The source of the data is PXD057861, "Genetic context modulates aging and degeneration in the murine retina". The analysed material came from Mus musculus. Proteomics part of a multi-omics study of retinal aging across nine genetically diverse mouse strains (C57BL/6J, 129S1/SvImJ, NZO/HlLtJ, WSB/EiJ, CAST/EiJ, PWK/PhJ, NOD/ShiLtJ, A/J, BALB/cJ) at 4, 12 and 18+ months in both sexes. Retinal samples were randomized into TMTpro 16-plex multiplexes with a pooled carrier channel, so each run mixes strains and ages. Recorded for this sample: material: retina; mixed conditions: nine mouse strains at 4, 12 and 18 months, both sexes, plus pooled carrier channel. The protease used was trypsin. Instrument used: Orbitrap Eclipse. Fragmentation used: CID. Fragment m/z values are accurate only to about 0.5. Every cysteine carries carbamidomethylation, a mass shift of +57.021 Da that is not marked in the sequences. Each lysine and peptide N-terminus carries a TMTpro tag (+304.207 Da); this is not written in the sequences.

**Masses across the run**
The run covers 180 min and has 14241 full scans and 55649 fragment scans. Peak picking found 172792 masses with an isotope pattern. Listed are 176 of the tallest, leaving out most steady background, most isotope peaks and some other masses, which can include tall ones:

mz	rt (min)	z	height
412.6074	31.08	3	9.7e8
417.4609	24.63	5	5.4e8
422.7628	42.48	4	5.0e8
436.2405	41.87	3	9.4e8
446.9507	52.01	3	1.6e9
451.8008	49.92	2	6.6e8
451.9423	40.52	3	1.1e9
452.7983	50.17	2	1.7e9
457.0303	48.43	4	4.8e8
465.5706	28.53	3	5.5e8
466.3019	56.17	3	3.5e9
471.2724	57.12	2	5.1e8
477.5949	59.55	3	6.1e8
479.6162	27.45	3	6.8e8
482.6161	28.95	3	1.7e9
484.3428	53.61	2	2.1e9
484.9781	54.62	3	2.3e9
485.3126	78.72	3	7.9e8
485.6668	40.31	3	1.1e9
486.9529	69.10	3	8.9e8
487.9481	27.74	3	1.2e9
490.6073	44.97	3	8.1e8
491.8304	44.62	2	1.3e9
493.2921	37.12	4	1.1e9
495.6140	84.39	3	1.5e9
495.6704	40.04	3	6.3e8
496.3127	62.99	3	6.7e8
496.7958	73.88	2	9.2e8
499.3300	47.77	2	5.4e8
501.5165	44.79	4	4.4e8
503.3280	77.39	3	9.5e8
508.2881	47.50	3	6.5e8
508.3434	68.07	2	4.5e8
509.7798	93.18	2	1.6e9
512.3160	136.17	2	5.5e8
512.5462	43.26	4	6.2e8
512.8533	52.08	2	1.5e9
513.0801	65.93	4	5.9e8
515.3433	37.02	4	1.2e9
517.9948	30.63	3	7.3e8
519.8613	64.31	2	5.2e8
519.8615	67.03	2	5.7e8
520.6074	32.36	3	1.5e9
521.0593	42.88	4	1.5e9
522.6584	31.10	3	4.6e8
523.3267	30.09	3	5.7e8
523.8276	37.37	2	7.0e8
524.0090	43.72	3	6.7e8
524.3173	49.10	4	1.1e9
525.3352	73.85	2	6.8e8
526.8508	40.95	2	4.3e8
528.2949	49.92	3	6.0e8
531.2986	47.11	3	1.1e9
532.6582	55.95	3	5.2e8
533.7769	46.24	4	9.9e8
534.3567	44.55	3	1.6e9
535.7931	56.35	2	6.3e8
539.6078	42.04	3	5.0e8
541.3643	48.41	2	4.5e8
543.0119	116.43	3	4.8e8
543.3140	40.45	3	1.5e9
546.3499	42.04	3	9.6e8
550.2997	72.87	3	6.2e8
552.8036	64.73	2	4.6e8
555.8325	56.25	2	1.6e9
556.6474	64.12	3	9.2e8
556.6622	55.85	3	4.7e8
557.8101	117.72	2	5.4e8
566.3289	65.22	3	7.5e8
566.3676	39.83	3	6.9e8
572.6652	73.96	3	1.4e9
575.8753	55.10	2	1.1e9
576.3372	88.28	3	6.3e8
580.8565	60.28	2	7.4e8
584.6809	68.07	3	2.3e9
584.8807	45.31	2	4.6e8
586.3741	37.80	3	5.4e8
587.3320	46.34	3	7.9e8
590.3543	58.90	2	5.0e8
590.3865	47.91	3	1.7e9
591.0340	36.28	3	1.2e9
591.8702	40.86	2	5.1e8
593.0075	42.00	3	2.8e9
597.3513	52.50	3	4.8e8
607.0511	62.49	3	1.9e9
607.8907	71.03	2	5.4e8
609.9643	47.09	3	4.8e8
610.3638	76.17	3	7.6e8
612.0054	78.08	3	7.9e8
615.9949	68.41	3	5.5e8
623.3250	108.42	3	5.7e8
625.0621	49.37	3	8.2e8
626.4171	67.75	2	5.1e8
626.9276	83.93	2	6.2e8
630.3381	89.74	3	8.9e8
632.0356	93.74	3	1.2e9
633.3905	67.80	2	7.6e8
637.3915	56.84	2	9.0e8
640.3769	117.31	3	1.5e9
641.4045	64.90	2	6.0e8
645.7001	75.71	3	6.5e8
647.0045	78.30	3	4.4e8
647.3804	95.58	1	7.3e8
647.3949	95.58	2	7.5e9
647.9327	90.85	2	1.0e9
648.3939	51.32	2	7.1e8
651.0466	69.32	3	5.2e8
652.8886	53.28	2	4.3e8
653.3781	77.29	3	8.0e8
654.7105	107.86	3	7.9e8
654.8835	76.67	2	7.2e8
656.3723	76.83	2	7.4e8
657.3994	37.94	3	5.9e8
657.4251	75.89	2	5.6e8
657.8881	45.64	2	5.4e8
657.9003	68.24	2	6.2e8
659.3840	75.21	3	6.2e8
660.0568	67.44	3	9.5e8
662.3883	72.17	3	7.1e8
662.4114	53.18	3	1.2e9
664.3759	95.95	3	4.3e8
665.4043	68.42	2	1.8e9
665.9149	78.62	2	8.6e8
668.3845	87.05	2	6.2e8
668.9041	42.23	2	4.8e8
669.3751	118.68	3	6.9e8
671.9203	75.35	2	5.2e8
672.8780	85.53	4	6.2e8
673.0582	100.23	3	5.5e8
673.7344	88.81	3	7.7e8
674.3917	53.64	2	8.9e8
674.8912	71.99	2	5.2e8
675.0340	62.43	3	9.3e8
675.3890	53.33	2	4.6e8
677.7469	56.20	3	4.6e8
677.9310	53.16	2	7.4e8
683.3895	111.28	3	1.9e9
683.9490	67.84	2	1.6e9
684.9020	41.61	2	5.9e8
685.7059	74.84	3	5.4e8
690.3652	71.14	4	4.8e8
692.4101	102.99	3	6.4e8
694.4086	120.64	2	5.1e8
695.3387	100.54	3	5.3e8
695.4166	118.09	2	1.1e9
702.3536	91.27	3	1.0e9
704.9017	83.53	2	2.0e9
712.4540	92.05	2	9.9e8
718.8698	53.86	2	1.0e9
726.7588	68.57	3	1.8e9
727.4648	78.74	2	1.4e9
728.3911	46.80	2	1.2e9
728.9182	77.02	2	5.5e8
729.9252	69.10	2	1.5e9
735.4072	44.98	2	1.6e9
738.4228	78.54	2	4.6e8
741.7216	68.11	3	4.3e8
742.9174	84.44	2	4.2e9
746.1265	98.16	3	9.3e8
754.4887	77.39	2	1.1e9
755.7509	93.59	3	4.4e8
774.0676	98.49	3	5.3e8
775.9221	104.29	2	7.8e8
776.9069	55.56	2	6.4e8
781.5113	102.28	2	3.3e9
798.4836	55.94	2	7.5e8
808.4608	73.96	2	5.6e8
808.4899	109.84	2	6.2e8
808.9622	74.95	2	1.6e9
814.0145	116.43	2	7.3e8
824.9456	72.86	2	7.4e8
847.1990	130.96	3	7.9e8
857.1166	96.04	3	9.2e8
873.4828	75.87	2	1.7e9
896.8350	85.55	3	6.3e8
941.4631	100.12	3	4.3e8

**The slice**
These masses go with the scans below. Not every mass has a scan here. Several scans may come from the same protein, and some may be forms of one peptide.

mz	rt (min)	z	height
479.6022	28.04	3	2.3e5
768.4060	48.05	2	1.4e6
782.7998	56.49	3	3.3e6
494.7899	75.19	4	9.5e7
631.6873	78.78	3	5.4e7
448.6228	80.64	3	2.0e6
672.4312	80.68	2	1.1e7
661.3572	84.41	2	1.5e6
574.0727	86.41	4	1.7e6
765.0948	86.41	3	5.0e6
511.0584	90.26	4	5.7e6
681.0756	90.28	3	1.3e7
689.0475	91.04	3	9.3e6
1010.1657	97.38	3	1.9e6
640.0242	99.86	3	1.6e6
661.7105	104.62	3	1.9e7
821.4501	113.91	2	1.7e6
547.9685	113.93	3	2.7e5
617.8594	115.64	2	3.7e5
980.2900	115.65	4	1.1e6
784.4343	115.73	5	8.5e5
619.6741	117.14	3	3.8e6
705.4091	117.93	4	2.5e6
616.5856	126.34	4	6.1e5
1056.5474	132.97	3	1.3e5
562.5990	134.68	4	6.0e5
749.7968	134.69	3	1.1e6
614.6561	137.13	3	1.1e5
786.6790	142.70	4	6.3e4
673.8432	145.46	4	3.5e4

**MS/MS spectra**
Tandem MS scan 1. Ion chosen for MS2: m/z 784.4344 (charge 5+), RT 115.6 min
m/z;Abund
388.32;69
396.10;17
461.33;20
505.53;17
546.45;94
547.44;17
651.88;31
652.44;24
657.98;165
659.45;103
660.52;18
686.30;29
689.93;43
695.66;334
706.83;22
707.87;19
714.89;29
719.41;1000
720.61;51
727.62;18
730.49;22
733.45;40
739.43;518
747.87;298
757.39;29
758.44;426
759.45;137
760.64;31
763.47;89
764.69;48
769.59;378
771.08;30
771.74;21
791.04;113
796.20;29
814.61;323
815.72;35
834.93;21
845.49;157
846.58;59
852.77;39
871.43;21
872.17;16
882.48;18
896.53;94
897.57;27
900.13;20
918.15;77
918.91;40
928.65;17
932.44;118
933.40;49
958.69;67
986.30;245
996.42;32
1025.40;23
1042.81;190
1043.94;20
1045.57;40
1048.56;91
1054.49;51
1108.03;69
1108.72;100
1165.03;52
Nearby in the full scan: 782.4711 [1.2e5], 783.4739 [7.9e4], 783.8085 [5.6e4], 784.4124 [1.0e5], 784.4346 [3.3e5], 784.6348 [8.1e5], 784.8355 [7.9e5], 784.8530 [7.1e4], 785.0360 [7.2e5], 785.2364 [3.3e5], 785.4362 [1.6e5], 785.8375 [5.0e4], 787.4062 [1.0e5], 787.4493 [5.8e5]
Peak identities: 758.44 -> y7; 845.49 -> y8 +S; 932.44 -> y9 +S; 1045.57 -> y10 +L; 739.43 -> y11++ +K; 769.59 -> b4; 986.30 -> b15++; 1042.81 -> b16++ +I; 1108.03 -> b17++ +M; 759.45 -> y7 M+1; 846.58 -> y8 M+1; 933.40 -> y9 M+1
Possible identities:
1) IITHPNFNGNTLDNDIMLIKLSSPATLNSR (confidence 0.99)
From: Trypsin (P00761, Sus scrofa), a common contaminant

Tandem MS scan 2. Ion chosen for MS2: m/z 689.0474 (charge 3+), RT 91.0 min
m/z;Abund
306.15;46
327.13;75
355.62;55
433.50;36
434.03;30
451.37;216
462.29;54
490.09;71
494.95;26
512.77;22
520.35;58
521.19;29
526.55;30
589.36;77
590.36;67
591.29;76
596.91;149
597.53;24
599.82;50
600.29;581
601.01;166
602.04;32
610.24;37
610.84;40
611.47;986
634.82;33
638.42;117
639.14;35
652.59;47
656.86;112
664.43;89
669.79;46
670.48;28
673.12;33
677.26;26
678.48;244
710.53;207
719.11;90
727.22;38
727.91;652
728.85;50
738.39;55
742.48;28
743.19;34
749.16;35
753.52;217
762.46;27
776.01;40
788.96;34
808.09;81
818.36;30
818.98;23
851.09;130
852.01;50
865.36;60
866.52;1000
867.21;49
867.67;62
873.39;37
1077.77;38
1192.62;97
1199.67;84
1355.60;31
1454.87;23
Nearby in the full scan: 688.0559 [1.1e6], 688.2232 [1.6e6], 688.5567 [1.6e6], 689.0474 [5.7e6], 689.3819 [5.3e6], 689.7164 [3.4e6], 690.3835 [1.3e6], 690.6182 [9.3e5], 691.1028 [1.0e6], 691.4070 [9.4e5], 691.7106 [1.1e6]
Peak identities: 451.37 -> y1 +K; 611.47 -> y2 +C; 710.53 -> y3 +V; 873.39 -> y4 +Y; 494.95 -> y5++ +D; 1199.67 -> y7 +PN; 600.29 -> y7++; 656.86 -> y8++ +L; 738.39 -> y9++ +Y; 753.52 -> b4; 866.52 -> b5 +L; 1077.77 -> b7 +PN; 1192.62 -> b8 +D; 596.91 -> b8++; 678.48 -> b9++ +Y; 1454.87 -> b10 +V; 727.91 -> b10++; 808.09 -> b11++ +C; 719.11 -> b10-H2O++
Possible identities:
1) SVVYLPNDYVCK (confidence 0.99)
From: Cyclic nucleotide-gated channel beta-1 (Cngb1, E1AZ71)

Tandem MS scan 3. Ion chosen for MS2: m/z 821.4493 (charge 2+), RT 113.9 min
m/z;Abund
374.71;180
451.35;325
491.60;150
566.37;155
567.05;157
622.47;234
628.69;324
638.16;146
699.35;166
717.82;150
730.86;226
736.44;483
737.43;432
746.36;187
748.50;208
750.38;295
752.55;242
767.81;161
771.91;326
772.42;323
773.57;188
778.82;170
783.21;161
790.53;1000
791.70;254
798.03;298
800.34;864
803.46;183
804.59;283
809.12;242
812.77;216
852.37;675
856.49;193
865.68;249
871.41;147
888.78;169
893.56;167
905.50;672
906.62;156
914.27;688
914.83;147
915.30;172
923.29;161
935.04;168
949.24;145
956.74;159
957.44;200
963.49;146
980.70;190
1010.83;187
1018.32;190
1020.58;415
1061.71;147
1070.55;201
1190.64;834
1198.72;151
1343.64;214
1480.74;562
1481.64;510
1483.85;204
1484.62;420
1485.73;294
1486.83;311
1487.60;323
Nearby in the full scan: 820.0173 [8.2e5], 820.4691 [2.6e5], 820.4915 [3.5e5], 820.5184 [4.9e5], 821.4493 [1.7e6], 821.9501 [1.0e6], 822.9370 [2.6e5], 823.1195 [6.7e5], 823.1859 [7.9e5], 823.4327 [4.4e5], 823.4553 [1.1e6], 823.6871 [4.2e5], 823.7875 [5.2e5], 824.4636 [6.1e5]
Peak identities: 790.53 -> y7; 905.50 -> y8 +D; 1020.58 -> y9 +D; 1190.64 -> y11 +GI; 622.47 -> b3 +FGI; 852.37 -> b5 +DD; 1070.55 -> b7 +AF; 1198.72 -> b8 +Q; 791.70 -> y7 M+1; 906.62 -> y8 M+1
Possible identities:
1) FGIDDAFQGLVR (confidence 0.99)
From: GTP-binding protein Rit2 (Rit2, P70425)

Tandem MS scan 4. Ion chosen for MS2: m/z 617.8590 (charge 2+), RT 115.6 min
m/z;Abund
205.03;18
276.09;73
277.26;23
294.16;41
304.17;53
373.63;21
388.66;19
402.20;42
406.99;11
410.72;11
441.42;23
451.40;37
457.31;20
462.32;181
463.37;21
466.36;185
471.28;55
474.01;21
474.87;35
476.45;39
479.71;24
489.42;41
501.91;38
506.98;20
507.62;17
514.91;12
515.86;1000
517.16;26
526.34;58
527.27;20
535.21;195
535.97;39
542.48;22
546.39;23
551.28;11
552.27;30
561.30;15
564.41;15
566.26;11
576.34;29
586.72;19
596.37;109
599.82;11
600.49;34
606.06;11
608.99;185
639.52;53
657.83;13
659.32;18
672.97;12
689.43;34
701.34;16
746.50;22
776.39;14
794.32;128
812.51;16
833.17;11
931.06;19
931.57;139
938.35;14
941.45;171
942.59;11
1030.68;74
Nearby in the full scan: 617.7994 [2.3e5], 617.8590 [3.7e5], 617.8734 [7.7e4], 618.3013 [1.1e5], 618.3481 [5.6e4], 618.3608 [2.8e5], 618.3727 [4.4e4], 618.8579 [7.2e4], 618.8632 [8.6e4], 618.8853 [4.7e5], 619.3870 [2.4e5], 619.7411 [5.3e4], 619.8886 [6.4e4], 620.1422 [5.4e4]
Peak identities: 304.17 -> y2 +VW; 546.39 -> y5 +GGQ; 576.34 -> b3 +ALS; 689.43 -> b4 +L; 931.57 -> b7 +GGQ; 1030.68 -> b8 +V; 608.99 -> precursor-H2O++
Possible identities:
1) ALSLGGQVW (confidence 0.80)
From: Synaptic vesicle glycoprotein 2A (Sv2a, Q9JIS5), if the peptide is right

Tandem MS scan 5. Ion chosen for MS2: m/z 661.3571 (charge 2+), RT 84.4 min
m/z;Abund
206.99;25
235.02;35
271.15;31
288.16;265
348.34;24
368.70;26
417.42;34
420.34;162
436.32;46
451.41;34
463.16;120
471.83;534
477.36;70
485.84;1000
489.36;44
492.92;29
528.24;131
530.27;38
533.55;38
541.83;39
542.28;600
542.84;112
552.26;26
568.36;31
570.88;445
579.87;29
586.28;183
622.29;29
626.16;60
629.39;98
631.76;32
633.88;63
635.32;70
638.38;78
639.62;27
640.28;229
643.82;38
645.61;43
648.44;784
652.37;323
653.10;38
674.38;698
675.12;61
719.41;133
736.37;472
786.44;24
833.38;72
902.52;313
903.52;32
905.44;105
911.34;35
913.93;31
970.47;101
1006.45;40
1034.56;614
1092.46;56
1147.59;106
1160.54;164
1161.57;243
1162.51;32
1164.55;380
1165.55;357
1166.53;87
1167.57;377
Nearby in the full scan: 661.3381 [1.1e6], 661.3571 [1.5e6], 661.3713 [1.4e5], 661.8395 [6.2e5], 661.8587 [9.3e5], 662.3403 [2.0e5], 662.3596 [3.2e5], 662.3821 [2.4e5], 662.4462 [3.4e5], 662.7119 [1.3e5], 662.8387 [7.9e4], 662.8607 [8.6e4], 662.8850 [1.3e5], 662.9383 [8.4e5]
Peak identities: 288.16 -> y2 +LR; 674.38 -> y5 +AWE; 902.52 -> y7 +ID; 420.34 -> b1 +D; 648.44 -> b3 +ID; 719.41 -> b4 +A; 905.44 -> b5 +W; 1034.56 -> b6 +E; 1147.59 -> b7 +L; 271.15 -> y2-NH3; 586.28 -> y4-NH3; 652.37 -> precursor-H2O++; 903.52 -> y7 M+1
Possible identities:
1) DIDAWELR (confidence 0.99)
From: Cytochrome c oxidase subunit 5A, mitochondrial (Cox5a, P12787)

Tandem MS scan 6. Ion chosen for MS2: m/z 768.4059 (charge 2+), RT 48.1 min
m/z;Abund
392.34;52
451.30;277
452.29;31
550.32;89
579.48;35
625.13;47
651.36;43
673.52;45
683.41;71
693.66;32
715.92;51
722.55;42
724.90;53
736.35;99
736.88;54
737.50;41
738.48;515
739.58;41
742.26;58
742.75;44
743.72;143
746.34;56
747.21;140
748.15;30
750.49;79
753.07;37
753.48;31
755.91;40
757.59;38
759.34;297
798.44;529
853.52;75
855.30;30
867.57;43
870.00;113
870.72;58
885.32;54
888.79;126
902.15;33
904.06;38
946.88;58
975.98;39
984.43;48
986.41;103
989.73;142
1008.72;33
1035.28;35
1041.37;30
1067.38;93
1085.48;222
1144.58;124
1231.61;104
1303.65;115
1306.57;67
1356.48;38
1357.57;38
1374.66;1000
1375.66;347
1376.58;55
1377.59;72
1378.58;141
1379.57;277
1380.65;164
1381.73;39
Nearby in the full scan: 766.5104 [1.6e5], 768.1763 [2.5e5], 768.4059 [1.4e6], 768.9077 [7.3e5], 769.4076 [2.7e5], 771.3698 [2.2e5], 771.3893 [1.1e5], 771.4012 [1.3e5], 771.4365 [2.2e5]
Peak identities: 451.30 -> y1 +K; 550.32 -> y2 +V; 651.36 -> y3 +T; 738.48 -> y4 +S; 853.52 -> y5 +D; 1144.58 -> y7 +CM; 392.34 -> b1 +S; 683.41 -> b3 +CM; 798.44 -> b4 +D; 885.32 -> b5 +S; 986.41 -> b6 +T; 1085.48 -> b7 +V; 1067.38 -> b7-H2O; 759.34 -> precursor-H2O++; 452.29 -> y1 M+1; 739.58 -> y4 M+1
Possible identities:
1) SCMDSTVK (confidence 0.99)
From: Cyclic nucleotide-gated channel beta-1 (Cngb1, E1AZ71)

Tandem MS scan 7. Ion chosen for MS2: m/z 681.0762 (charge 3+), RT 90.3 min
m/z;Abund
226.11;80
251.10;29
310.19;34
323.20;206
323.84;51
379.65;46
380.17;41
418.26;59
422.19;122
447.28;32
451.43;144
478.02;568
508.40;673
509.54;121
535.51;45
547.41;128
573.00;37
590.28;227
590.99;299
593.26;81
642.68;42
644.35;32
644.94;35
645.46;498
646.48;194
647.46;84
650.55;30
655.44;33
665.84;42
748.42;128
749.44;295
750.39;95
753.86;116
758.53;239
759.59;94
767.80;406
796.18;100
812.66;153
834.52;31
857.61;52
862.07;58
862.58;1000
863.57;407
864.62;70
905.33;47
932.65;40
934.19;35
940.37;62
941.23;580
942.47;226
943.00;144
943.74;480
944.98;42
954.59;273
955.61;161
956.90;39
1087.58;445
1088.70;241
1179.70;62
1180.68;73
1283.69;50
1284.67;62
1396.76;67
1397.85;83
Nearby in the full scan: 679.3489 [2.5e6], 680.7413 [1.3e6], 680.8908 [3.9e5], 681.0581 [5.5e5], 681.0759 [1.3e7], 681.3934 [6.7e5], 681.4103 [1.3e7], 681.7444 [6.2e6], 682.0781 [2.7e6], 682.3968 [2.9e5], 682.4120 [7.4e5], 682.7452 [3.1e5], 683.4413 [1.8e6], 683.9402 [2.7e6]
Peak identities: 451.43 -> y1 +K; 508.40 -> y2 +G; 645.46 -> y3 +H; 323.20 -> y3++; 758.53 -> y4 +L; 857.61 -> y5 +V; 954.59 -> y6 +P; 478.02 -> y6++; 1179.70 -> y8 +PQ; 590.28 -> y8++; 748.42 -> y11++ +MAL; 812.66 -> y12++ +E; 418.26 -> b1 +L; 547.41 -> b2 +E; 749.44 -> b4 +MA; 862.58 -> b5 +L; 1087.58 -> b7 +PQ; 593.26 -> b8++ +P; 1283.69 -> b9 +V; 642.68 -> b9++; 1396.76 -> b10 +L; 767.80 -> b11++ +H; 796.18 -> b12++ +G; 535.51 -> b7-H2O++; 650.55 -> a3; 834.52 -> a5; 509.54 -> y2 M+1; 646.48 -> y3 M+1; 750.39 -> b4 M+1; 759.59 -> y4 M+1; 863.57 -> b5 M+1; 955.61 -> y6 M+1; 1088.70 -> b7 M+1
Possible identities:
1) LEMALPQPVLHGK (confidence 0.99)
From: Cyclic nucleotide-gated channel beta-1 (Cngb1, E1AZ71)

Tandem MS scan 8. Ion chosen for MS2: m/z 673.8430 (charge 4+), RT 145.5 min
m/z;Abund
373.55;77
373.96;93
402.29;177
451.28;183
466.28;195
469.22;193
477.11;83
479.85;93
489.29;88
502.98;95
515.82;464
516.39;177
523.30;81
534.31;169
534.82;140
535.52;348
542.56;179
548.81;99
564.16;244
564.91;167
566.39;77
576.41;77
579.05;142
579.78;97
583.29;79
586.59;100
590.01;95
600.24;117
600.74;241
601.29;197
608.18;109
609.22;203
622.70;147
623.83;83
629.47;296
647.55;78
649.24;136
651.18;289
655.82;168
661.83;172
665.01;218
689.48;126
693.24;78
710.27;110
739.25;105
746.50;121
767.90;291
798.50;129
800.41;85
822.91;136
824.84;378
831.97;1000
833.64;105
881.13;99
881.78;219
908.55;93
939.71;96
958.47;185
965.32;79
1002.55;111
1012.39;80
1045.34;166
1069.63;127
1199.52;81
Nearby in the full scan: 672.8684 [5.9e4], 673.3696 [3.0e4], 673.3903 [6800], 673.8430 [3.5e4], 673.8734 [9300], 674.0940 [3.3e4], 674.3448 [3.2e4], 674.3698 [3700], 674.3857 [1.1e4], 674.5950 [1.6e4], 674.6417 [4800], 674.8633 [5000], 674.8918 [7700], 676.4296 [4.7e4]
Peak identities: 564.16 -> y4; 651.18 -> y5 +S; 958.47 -> y7 +CF; 479.85 -> y7++; 1045.34 -> y8 +S; 523.30 -> y8++; 710.27 -> y11++ +NFL; 831.97 -> y13++ +WG; 489.29 -> b2 +AL; 576.41 -> b3 +S; 689.48 -> b4 +L; 746.50 -> b5 +G; 515.82 -> b8++ +GQV; 767.90 -> b12++; 824.84 -> b13++ +L; 1002.55 -> y17++ or a8
Possible identities:
1) ALSLGGQVWGNFLSCFSPEYR (confidence 0.99)
From: Synaptic vesicle glycoprotein 2A (Sv2a, Q9JIS5)

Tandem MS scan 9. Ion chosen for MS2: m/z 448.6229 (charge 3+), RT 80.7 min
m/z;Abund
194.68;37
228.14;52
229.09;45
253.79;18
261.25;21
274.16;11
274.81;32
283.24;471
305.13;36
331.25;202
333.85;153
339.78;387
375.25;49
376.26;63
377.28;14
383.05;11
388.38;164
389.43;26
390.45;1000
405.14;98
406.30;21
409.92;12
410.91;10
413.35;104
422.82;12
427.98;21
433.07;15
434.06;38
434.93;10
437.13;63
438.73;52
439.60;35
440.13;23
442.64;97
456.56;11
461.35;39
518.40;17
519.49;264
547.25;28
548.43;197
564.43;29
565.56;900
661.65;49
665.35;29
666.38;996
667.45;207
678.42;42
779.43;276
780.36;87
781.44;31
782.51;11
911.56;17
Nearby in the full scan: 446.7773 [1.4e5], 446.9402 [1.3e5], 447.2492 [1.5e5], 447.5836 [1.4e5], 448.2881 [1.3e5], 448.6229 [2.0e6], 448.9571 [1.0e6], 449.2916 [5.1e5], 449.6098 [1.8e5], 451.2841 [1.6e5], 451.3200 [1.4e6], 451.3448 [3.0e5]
Peak identities: 564.43 -> y2 +IK; 678.42 -> y4 +GG; 339.78 -> y4++; 413.35 -> y5++ +F; 519.49 -> b2 +TI; 666.38 -> b3 +F; 333.85 -> b3++; 390.45 -> b5++ +GG; 442.64 -> precursor-H2O+++; 667.45 -> b3 M+1
Possible identities:
1) TIFGGIK (confidence 0.45)
2) TLFGGLK (confidence 0.45)
From: Lipase member H (Liph, Q8CIV3) (or a close relative)

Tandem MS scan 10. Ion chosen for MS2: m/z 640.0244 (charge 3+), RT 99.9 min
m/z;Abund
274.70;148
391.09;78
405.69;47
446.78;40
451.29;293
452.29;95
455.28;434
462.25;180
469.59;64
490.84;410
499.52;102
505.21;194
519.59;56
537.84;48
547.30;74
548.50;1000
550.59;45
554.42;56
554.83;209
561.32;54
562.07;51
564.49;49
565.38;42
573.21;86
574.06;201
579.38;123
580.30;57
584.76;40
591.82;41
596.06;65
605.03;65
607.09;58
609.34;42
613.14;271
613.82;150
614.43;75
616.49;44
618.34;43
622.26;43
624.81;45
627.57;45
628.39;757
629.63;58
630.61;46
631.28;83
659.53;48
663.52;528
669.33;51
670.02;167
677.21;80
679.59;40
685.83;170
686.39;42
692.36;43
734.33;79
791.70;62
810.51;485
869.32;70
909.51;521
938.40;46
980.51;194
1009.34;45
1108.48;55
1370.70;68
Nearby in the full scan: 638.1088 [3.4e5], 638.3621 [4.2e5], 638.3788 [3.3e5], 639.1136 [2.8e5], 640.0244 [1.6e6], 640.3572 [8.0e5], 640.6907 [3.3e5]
Peak identities: 451.29 -> y1 +K; 548.50 -> y2 +P; 274.70 -> y2++; 663.52 -> y3 +D; 505.21 -> y6++ +AQF; 909.51 -> b5; 455.28 -> b5++; 980.51 -> b6 +A; 490.84 -> b6++; 628.39 -> b8++ +QF; 1370.70 -> b9 +D; 685.83 -> b9++; 669.33 -> a3; 554.83 -> y7++ or b7++; 810.51 -> y4 or b4; 452.29 -> y1 M+1
Possible identities:
1) YDNLVAQFDPK (confidence 0.98)
From: Histidine--tRNA ligase, mitochondrial (Hars2, Q99KK9)

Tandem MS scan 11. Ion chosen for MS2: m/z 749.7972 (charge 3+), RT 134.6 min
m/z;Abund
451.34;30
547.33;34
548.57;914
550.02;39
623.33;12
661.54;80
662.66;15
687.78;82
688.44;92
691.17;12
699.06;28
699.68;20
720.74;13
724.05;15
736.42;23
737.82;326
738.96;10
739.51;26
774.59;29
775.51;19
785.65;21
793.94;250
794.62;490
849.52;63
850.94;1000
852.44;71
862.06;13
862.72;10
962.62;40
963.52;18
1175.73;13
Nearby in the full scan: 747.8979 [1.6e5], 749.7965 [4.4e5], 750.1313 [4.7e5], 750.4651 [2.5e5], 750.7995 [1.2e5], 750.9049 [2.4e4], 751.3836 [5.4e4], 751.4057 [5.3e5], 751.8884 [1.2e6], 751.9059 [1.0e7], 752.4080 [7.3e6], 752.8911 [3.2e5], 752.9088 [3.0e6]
Peak identities: 451.34 -> y1 +K; 548.57 -> y2 +P; 661.54 -> y3 +I; 774.59 -> y4 +I; 737.82 -> b7++; 793.94 -> b8++ +I; 850.94 -> b9++ +I; 662.66 -> y3 M+1
Possible identities:
1) TYEKLTEIIPK (confidence 0.99)
From: Integrin beta-2 (Itgb2, P11835)

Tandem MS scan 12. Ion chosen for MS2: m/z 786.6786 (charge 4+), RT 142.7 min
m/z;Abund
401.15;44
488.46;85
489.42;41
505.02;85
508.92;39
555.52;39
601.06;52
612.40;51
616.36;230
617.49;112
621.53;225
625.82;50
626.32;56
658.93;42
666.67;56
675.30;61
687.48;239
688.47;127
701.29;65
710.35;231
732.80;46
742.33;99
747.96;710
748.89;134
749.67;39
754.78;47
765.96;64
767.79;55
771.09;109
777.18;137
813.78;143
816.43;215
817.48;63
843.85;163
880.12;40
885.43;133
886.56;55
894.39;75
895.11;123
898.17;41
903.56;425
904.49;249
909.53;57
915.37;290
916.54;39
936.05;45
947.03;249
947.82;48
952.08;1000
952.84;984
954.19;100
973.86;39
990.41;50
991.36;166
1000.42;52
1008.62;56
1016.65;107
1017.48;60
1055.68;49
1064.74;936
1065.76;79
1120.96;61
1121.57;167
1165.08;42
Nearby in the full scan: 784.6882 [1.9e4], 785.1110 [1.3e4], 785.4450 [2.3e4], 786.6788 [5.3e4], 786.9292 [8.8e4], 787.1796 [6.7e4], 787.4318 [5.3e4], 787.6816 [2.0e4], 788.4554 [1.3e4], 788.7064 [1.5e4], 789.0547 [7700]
Peak identities: 488.46 -> y4; 616.36 -> y5 +Q; 687.48 -> y6 +A; 816.43 -> y7 +E; 903.56 -> y8 +S; 1016.65 -> y9 +L; 621.53 -> y11++ +PQ; 898.17 -> y16++; 1008.62 -> b6; 505.02 -> b6++; 843.85 -> b12++; 952.08 -> b14++ +TD; 1064.74 -> b16++ +PQ; 885.43 -> y8-H2O or b13-H2O++; 1121.57 -> b7 or b17++; 617.49 -> y5 M+1; 688.47 -> y6 M+1; 817.48 -> y7 M+1; 904.49 -> y8 M+1; 1017.48 -> y9 M+1
Possible identities:
1) LTDNIFLEVLHSTDPQLSEAQSILR (confidence 0.99)
From: Deoxynucleoside triphosphate triphosphohydrolase SAMHD1 (Samhd1, Q60710)

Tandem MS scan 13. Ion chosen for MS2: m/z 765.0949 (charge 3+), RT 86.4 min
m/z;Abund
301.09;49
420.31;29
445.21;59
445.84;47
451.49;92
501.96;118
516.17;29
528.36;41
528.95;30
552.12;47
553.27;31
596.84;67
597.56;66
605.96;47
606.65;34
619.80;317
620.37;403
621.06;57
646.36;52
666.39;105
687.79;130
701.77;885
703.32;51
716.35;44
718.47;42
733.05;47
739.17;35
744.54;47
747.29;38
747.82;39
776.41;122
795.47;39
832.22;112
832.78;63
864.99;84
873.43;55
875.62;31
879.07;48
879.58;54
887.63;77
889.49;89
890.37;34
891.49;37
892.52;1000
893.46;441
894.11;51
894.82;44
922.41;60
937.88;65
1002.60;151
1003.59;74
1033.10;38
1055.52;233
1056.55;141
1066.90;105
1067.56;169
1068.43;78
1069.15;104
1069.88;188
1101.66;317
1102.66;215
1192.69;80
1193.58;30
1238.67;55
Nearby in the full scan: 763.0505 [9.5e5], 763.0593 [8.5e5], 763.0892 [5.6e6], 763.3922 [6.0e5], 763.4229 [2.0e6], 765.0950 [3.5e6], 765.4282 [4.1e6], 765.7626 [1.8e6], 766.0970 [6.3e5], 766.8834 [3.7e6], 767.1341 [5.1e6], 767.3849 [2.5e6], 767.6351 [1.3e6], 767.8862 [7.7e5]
Peak identities: 451.49 -> y1 +K; 666.39 -> y3 +SQ; 795.47 -> y4 +E; 892.52 -> y5 +P; 1055.52 -> y6 +Y; 528.36 -> y6++; 1192.69 -> y7 +H; 596.84 -> y7++; 646.36 -> y8++ +V; 420.31 -> b1 +D; 776.41 -> b4 +LNE; 889.49 -> b5 +I; 1002.60 -> b6 +L; 501.96 -> b6++; 1101.66 -> b7 +V; 1238.67 -> b8 +H; 619.80 -> b8++; 701.77 -> b9++ +Y; 890.37 -> b5 M+1; 893.46 -> y5 M+1; 1003.59 -> b6 M+1; 1056.55 -> y6 M+1; 1102.66 -> b7 M+1; 1193.58 -> y7 M+1
Possible identities:
1) DLNEILVHYPESQK (confidence 0.99)
From: Cyclic nucleotide-gated channel beta-1 (Cngb1, E1AZ71)

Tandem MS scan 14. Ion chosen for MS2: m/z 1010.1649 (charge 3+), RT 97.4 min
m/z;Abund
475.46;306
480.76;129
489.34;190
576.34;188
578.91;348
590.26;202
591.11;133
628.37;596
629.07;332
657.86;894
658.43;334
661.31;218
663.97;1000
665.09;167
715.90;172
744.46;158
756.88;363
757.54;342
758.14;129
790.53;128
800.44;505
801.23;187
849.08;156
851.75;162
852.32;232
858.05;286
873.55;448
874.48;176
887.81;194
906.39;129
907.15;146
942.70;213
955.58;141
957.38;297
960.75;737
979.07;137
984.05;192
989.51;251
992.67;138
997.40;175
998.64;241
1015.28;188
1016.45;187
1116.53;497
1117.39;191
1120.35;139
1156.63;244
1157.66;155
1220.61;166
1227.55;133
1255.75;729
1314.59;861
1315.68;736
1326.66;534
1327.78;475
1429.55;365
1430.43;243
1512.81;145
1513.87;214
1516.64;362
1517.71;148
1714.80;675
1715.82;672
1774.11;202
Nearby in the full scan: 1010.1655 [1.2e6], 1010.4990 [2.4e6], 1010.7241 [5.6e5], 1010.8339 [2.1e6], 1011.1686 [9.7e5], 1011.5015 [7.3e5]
Peak identities: 475.46 -> y4; 590.26 -> y5 +D; 661.31 -> y6 +A; 790.53 -> y7 +E; 1015.28 -> y9 +PQ; 1116.53 -> y10 +T; 1314.59 -> y12 +PT; 657.86 -> y12++; 1429.55 -> y13 +D; 1516.64 -> y14 +S; 852.32 -> y15++ +W; 887.81 -> y16++ +A; 489.34 -> b2 +AL; 576.34 -> b3 +S; 744.46 -> b5 +PA; 873.55 -> b6 +E; 960.75 -> b7 +S; 1156.63 -> b9 +PV; 1255.75 -> b10 +V; 1326.66 -> b11 +A; 1512.81 -> b12 +W; 800.44 -> b13++ +S; 1714.80 -> b14 +D; 858.05 -> b14++; 906.39 -> b15++ +P; 957.38 -> b16++ +T; 1120.35 -> b19++ +TPQ; 1220.61 -> b21++ +EA; 997.40 -> y9-H2O; 849.08 -> b14-H2O++; 998.64 -> b17-H2O++; 874.48 -> b6 M+1; 1117.39 -> y10 M+1; 1157.66 -> b9 M+1; 1315.68 -> y12 M+1; 1327.78 -> b11 M+1; 1430.43 -> y13 M+1; 1517.71 -> y14 M+1; 1715.82 -> b14 M+1
Possible identities:
1) ALSPAESPVVAWSDPTTPQEADGQDR (confidence 0.99)
From: Cyclic nucleotide-gated channel beta-1 (Cngb1, E1AZ71)

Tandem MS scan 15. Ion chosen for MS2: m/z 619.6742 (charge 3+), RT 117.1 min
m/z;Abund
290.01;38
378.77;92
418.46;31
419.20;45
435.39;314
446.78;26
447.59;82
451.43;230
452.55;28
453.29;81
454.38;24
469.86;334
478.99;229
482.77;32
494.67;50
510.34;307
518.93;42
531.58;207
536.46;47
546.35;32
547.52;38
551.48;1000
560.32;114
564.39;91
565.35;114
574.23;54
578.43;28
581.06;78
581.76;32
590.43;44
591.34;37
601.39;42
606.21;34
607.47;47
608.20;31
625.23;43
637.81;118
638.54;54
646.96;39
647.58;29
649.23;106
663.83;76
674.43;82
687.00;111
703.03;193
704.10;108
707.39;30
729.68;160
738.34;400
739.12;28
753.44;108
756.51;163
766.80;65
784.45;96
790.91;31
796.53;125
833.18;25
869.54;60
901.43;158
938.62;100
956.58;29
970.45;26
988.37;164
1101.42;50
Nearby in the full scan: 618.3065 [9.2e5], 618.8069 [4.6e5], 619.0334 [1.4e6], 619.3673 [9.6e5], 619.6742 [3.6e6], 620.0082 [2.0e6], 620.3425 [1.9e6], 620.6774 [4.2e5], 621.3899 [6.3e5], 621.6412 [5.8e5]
Peak identities: 453.29 -> y3 +YDR; 510.34 -> y4 +G; 625.23 -> y5 +D; 738.34 -> y6 +L; 901.43 -> y7 +Y; 451.43 -> y7++; 988.37 -> y8 +S; 494.67 -> y8++; 551.48 -> y9++ +L; 663.83 -> y11++ +PQ; 418.46 -> b1 +L; 756.51 -> b4 +LPQ; 378.77 -> b4++; 869.54 -> b5 +L; 435.39 -> b5++; 956.58 -> b6 +S; 478.99 -> b6++; 560.32 -> b7++ +Y; 674.43 -> b9++ +LD; 703.03 -> b10++ +G; 784.45 -> b11++ +Y; 970.45 -> y8-H2O; 938.62 -> b6-H2O; 469.86 -> b6-H2O++; 454.38 -> y3 M+1
Possible identities:
1) LLPQLSYLDGYDR (confidence 0.99)
From: Acidic leucine-rich nuclear phosphoprotein 32 family member B (Anp32b, Q9EST5)

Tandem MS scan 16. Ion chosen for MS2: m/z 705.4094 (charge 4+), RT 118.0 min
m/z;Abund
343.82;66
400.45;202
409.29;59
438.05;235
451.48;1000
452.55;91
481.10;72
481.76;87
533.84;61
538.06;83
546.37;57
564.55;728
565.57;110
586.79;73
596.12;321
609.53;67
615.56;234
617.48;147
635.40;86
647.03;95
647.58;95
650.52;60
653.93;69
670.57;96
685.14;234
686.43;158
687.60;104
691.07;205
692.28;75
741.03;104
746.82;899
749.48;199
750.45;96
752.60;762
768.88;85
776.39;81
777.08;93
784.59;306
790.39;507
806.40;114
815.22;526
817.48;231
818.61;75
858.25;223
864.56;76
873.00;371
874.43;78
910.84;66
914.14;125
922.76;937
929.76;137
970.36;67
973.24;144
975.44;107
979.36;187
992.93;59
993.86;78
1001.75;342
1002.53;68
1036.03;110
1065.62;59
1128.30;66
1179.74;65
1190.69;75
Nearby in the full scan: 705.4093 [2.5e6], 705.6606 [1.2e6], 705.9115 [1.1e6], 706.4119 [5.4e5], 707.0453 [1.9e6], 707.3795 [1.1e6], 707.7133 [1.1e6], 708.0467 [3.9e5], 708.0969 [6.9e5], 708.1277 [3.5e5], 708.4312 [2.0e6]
Peak identities: 451.48 -> y1 +K; 564.55 -> y2 +I; 749.48 -> y4 +NA; 538.06 -> y7++ +VLI; 815.22 -> y12++; 929.76 -> y14++ +ND; 973.24 -> y15++ +S; 1001.75 -> y16++ +G; 617.48 -> b4; 817.48 -> b6 +SL; 874.43 -> b7 +G; 438.05 -> b7++; 1190.69 -> b10 +SND; 596.12 -> b10++; 922.76 -> b16++; 979.36 -> b17++ +L; 1036.03 -> b18++ +I; 686.43 -> b5-H2O; 635.40 -> y3 or b11-H2O++; 873.00 -> b15++ or y13++; 452.55 -> y1 M+1; 565.57 -> y2 M+1; 750.45 -> y4 M+1; 818.61 -> b6 M+1
Possible identities:
1) LGAASLGSNDPETQVVLINAIK (confidence 0.99)
From: Talin-2 (Tln2, Q71LX4)

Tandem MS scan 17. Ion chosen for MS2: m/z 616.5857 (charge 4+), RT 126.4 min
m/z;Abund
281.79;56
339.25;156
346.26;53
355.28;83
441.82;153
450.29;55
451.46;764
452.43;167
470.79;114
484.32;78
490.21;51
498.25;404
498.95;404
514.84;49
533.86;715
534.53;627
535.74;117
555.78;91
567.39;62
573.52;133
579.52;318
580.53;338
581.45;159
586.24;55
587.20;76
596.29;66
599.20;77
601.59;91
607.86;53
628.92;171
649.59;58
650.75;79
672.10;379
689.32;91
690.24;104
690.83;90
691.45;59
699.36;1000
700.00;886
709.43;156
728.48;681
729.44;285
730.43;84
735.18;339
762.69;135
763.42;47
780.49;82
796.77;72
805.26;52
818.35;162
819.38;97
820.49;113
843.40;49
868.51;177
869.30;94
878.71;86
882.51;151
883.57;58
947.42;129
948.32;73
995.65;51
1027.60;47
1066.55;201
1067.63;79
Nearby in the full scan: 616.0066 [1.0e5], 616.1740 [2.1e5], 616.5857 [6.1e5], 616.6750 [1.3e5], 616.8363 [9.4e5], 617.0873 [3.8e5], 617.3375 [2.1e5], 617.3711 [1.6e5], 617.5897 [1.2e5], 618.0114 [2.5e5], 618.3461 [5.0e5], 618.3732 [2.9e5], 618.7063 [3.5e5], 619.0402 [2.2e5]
Peak identities: 451.46 -> y1 +K; 580.53 -> y2 +E; 709.43 -> y3 +E; 355.28 -> y3++; 780.49 -> y4 +A; 470.79 -> y5++ +C; 601.59 -> y7++ +NF; 650.75 -> y8++ +V; 699.36 -> y9++ +P; 735.18 -> y10++ +A; 868.51 -> y13++ +PGL; 728.48 -> b3 +FYL; 882.51 -> b5 +PG; 995.65 -> b6 +L; 1066.55 -> b7 +A; 689.32 -> b10++ +PVN; 762.69 -> b11++ +F; 763.42 -> y4-NH3; 573.52 -> b8-H2O++; 581.45 -> y2 M+1; 729.44 -> b3 M+1; 883.57 -> b5 M+1; 1067.63 -> b7 M+1
Possible identities:
1) FYLPGLAPVNFCAEEK (confidence 0.99)
From: Transmembrane 9 superfamily member 2 (Tm9sf2, P58021)

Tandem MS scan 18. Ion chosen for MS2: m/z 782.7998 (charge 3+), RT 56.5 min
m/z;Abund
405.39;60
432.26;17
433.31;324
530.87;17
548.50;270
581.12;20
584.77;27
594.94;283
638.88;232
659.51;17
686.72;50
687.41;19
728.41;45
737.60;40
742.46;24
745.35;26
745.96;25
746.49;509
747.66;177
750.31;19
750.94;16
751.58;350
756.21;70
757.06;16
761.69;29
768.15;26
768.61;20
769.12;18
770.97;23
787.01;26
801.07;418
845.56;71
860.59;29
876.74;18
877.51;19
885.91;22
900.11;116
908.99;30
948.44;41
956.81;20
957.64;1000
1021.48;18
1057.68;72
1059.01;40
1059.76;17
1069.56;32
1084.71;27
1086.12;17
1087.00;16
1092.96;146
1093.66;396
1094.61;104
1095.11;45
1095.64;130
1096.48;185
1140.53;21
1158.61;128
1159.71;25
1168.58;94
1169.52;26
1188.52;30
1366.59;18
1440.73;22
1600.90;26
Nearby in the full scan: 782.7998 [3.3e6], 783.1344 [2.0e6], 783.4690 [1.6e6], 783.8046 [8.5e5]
Peak identities: 548.50 -> y2 +PK; 746.49 -> y4 +PT; 845.56 -> y5 +V; 1158.61 -> y8 +PSE; 860.59 -> y10++ +KE; 908.99 -> y11++ +P; 957.64 -> y12++ +P; 638.88 -> y12+++; 433.31 -> b1 +Q; 594.94 -> b5++; 751.58 -> b8++ +PSE; 1600.90 -> b9 +V; 801.07 -> b9++; 728.41 -> y4-H2O; 742.46 -> b8-H2O++; 405.39 -> a1; 900.11 -> b11++ or y11-H2O++; 747.66 -> y4 M+1; 1159.71 -> y8 M+1
Possible identities:
1) QPPKEPSEVPTPK (confidence 0.99)
From: a variant or close relative of High mobility group protein HMG-I/HMG-Y (Hmga1, P17095)

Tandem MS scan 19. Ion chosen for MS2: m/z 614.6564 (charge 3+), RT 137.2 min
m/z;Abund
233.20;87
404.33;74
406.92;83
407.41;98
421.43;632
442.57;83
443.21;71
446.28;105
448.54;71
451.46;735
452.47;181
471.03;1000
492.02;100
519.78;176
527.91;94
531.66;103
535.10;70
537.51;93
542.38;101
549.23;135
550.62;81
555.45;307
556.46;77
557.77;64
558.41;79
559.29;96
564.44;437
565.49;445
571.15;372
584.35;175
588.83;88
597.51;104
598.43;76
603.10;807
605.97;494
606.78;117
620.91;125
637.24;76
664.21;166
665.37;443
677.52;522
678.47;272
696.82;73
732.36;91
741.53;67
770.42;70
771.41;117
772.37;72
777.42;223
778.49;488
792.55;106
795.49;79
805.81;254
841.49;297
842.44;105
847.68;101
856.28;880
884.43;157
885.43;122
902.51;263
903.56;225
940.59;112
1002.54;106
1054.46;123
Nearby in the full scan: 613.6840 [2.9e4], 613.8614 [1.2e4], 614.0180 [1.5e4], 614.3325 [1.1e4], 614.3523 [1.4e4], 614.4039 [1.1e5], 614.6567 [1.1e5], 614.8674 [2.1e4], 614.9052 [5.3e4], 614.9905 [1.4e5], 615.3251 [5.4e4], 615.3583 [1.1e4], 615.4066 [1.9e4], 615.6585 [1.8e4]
Peak identities: 233.20 -> y2 +TI; 902.51 -> y7; 404.33 -> b1 +V; 564.44 -> b2 +C; 841.49 -> b4 +NY; 421.43 -> b4++; 940.59 -> b5 +V; 471.03 -> b5++; 1054.46 -> b6 +N; 527.91 -> b6++; 620.91 -> b7++ +W; 677.52 -> b8++ +I; 741.53 -> b9++ +Q; 805.81 -> b10++ +Q; 856.28 -> b11++ +T; 584.35 -> y5-H2O; 770.42 -> y6-H2O; 842.44 -> b4 M+1
Possible identities:
1) VCNYVNWIQQTI (confidence 0.99)
From: Trypsin (P00761, Sus scrofa), a common contaminant

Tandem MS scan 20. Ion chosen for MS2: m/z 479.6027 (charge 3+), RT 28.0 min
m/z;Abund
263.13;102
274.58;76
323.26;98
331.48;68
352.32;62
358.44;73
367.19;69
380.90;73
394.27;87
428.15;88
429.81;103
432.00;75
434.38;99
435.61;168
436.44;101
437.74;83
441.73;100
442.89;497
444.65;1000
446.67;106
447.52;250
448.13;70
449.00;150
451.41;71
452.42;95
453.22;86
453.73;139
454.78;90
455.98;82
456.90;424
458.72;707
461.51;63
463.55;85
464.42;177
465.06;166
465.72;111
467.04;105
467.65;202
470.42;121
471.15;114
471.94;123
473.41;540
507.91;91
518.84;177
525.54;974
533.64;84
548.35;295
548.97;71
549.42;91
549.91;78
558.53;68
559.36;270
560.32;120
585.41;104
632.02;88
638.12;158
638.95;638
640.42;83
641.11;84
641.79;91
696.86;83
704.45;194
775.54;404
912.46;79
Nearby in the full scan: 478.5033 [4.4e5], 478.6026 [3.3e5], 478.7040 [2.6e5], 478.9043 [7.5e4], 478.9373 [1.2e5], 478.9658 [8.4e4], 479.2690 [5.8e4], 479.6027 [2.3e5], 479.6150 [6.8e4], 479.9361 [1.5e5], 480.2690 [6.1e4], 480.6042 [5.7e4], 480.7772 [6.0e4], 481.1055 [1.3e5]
Peak identities: 331.48 -> y3 +VGR; 428.15 -> y4 +P; 525.54 -> y5 +P; 263.13 -> y5++; 367.19 -> y7++ +AH; 432.00 -> y8++ +E; 467.65 -> y9++ +A; 704.45 -> b4; 775.54 -> b5 +A; 912.46 -> b6 +H; 456.90 -> b6++; 632.02 -> b10++; 558.53 -> b3-NH3
Possible identities:
1) QAAEAHPPVGR (confidence 0.99)
From: Cohesin subunit SA-1 (Stag1, Q9D3E6)

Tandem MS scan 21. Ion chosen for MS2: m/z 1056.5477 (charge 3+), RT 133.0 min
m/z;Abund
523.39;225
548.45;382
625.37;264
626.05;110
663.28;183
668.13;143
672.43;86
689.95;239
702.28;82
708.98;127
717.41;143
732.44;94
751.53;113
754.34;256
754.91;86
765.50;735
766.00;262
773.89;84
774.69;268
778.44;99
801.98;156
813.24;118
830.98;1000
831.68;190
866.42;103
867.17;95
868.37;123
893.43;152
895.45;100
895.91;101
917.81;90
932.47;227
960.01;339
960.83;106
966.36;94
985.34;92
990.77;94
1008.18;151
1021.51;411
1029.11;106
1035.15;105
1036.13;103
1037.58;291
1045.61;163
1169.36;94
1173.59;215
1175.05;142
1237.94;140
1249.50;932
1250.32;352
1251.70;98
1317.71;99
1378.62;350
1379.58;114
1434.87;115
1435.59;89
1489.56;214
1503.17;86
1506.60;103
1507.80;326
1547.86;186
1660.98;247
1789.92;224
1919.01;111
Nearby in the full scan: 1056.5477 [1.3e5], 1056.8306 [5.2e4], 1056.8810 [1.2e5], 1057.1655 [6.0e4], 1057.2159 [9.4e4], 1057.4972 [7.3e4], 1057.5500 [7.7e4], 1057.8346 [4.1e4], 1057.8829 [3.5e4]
Peak identities: 548.45 -> y2 +PK; 663.28 -> y3 +D; 778.44 -> y4 +D; 893.43 -> y5 +D; 1037.58 -> y7 +GS; 1249.50 -> y9 +PD; 625.37 -> y9++; 1378.62 -> y10 +E; 689.95 -> y10++; 1507.80 -> y11 +E; 754.34 -> y11++; 917.81 -> y14++ +TLI; 1175.05 -> y18++; 732.44 -> b5; 932.47 -> b7 +SL; 1045.61 -> b8 +I; 1173.59 -> b9 +Q; 1434.87 -> b11 +CT; 1547.86 -> b12 +L; 774.69 -> b12++; 1660.98 -> b13 +I; 830.98 -> b13++; 1789.92 -> b14 +E; 895.91 -> b14++; 1919.01 -> b15 +E; 960.01 -> b15++; 1489.56 -> y11-H2O; 801.98 -> y12-H2O++; 765.50 -> b12-H2O++; 1250.32 -> y9 M+1; 1379.58 -> y10 M+1
Possible identities:
1) TGGVLSLIQCTLIEEPDGSDDDPK (confidence 0.99)
From: Ras-specific guanine nucleotide-releasing factor 2 (Rasgrf2, P70392)

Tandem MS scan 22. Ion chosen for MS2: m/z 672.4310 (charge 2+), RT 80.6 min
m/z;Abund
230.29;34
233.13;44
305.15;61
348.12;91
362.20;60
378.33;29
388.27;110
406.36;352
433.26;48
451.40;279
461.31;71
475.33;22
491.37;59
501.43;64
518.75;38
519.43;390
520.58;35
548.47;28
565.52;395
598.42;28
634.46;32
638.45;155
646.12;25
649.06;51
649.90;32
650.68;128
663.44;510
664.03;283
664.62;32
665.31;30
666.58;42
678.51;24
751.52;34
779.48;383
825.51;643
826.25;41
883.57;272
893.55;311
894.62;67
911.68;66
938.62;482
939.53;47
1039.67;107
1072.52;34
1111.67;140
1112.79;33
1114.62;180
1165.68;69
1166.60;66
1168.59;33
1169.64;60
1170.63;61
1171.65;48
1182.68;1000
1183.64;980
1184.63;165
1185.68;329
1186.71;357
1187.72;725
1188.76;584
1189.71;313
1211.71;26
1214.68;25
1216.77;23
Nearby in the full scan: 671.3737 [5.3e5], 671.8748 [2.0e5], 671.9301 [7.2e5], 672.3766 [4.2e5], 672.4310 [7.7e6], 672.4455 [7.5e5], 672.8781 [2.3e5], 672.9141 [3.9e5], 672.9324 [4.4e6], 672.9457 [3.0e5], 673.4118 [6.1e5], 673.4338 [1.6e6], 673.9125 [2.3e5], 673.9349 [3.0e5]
Peak identities: 451.40 -> y1 +K; 678.51 -> y4 +GGI; 825.51 -> y5 +F; 938.62 -> y6 +I; 406.36 -> b1 +T; 519.43 -> b2 +I; 666.58 -> b3 +F; 893.55 -> b6 +GGI; 433.26 -> y1-H2O; 501.43 -> b2-H2O; 378.33 -> a1; 491.37 -> a2; 638.45 -> a3; 663.44 -> precursor-H2O++; 520.58 -> b2 M+1; 894.62 -> b6 M+1; 939.53 -> y6 M+1
Possible identities:
1) TIFGGIK (confidence 0.40)
2) TLFGGLK (confidence 0.40)
From: Lipase member H (Liph, Q8CIV3) (or a close relative)

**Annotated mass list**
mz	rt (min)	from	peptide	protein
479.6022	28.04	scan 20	QAAEAHPPVGR	Stag1
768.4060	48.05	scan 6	SCMDSTVK	Cngb1
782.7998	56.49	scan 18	QPPKEPSEVPTPK	a variant or close relative of Hmga1
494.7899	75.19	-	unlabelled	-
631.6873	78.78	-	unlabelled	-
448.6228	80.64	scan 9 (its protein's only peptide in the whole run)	TIFGGIK (I or L uncertain)	Liph (or a close relative) (rests on one peptide)
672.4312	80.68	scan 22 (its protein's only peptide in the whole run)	TIFGGIK (I or L uncertain)	Liph (or a close relative) (rests on one peptide)
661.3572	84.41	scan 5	DIDAWELR	Cox5a
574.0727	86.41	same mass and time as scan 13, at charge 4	DLNEILVHYPESQK	Cngb1
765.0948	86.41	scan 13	DLNEILVHYPESQK	Cngb1
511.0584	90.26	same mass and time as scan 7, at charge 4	LEMALPQPVLHGK	Cngb1
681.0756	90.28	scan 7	LEMALPQPVLHGK	Cngb1
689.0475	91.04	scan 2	SVVYLPNDYVCK	Cngb1
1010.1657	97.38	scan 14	ALSPAESPVVAWSDPTTPQEADGQDR	Cngb1
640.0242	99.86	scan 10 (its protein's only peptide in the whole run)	YDNLVAQFDPK	Hars2 (rests on one peptide)
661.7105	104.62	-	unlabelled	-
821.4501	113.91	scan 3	FGIDDAFQGLVR	Rit2
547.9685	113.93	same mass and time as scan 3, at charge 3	FGIDDAFQGLVR	Rit2
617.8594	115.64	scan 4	ALSLGGQVW (uncertain)	Sv2a, if the peptide is right
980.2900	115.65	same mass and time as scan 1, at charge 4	IITHPNFNGNTLDNDIMLIKLSSPATLNSR	Trypsin (P00761) of Sus scrofa, a contaminant
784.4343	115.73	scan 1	IITHPNFNGNTLDNDIMLIKLSSPATLNSR	Trypsin (P00761) of Sus scrofa, a contaminant
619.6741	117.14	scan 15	LLPQLSYLDGYDR	Anp32b
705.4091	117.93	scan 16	LGAASLGSNDPETQVVLINAIK	Tln2
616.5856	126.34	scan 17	FYLPGLAPVNFCAEEK	Tm9sf2
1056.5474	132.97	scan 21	TGGVLSLIQCTLIEEPDGSDDDPK	Rasgrf2
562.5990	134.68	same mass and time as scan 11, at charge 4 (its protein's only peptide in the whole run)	TYEKLTEIIPK	Itgb2 (rests on one peptide)
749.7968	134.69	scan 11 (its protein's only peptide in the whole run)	TYEKLTEIIPK	Itgb2 (rests on one peptide)
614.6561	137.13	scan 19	VCNYVNWIQQTI	Trypsin (P00761) of Sus scrofa, a contaminant
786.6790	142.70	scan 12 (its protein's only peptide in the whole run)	LTDNIFLEVLHSTDPQLSEAQSILR	Samhd1 (rests on one peptide)
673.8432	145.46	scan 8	ALSLGGQVWGNFLSCFSPEYR	Sv2a

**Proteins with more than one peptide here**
- Scans 1 and 19: 2 peptides of Trypsin (P00761, Sus scrofa), a common contaminant. These scans cover residues 78-107 and 217-228 of its 231 residues.
- Scans 2, 6, 7, 13 and 14: 5 peptides of Cyclic nucleotide-gated channel beta-1 (Cngb1, E1AZ71). These scans cover residues 290-302, 603-628, 971-978, 1056-1067 and 1137-1150 of its 1325 residues.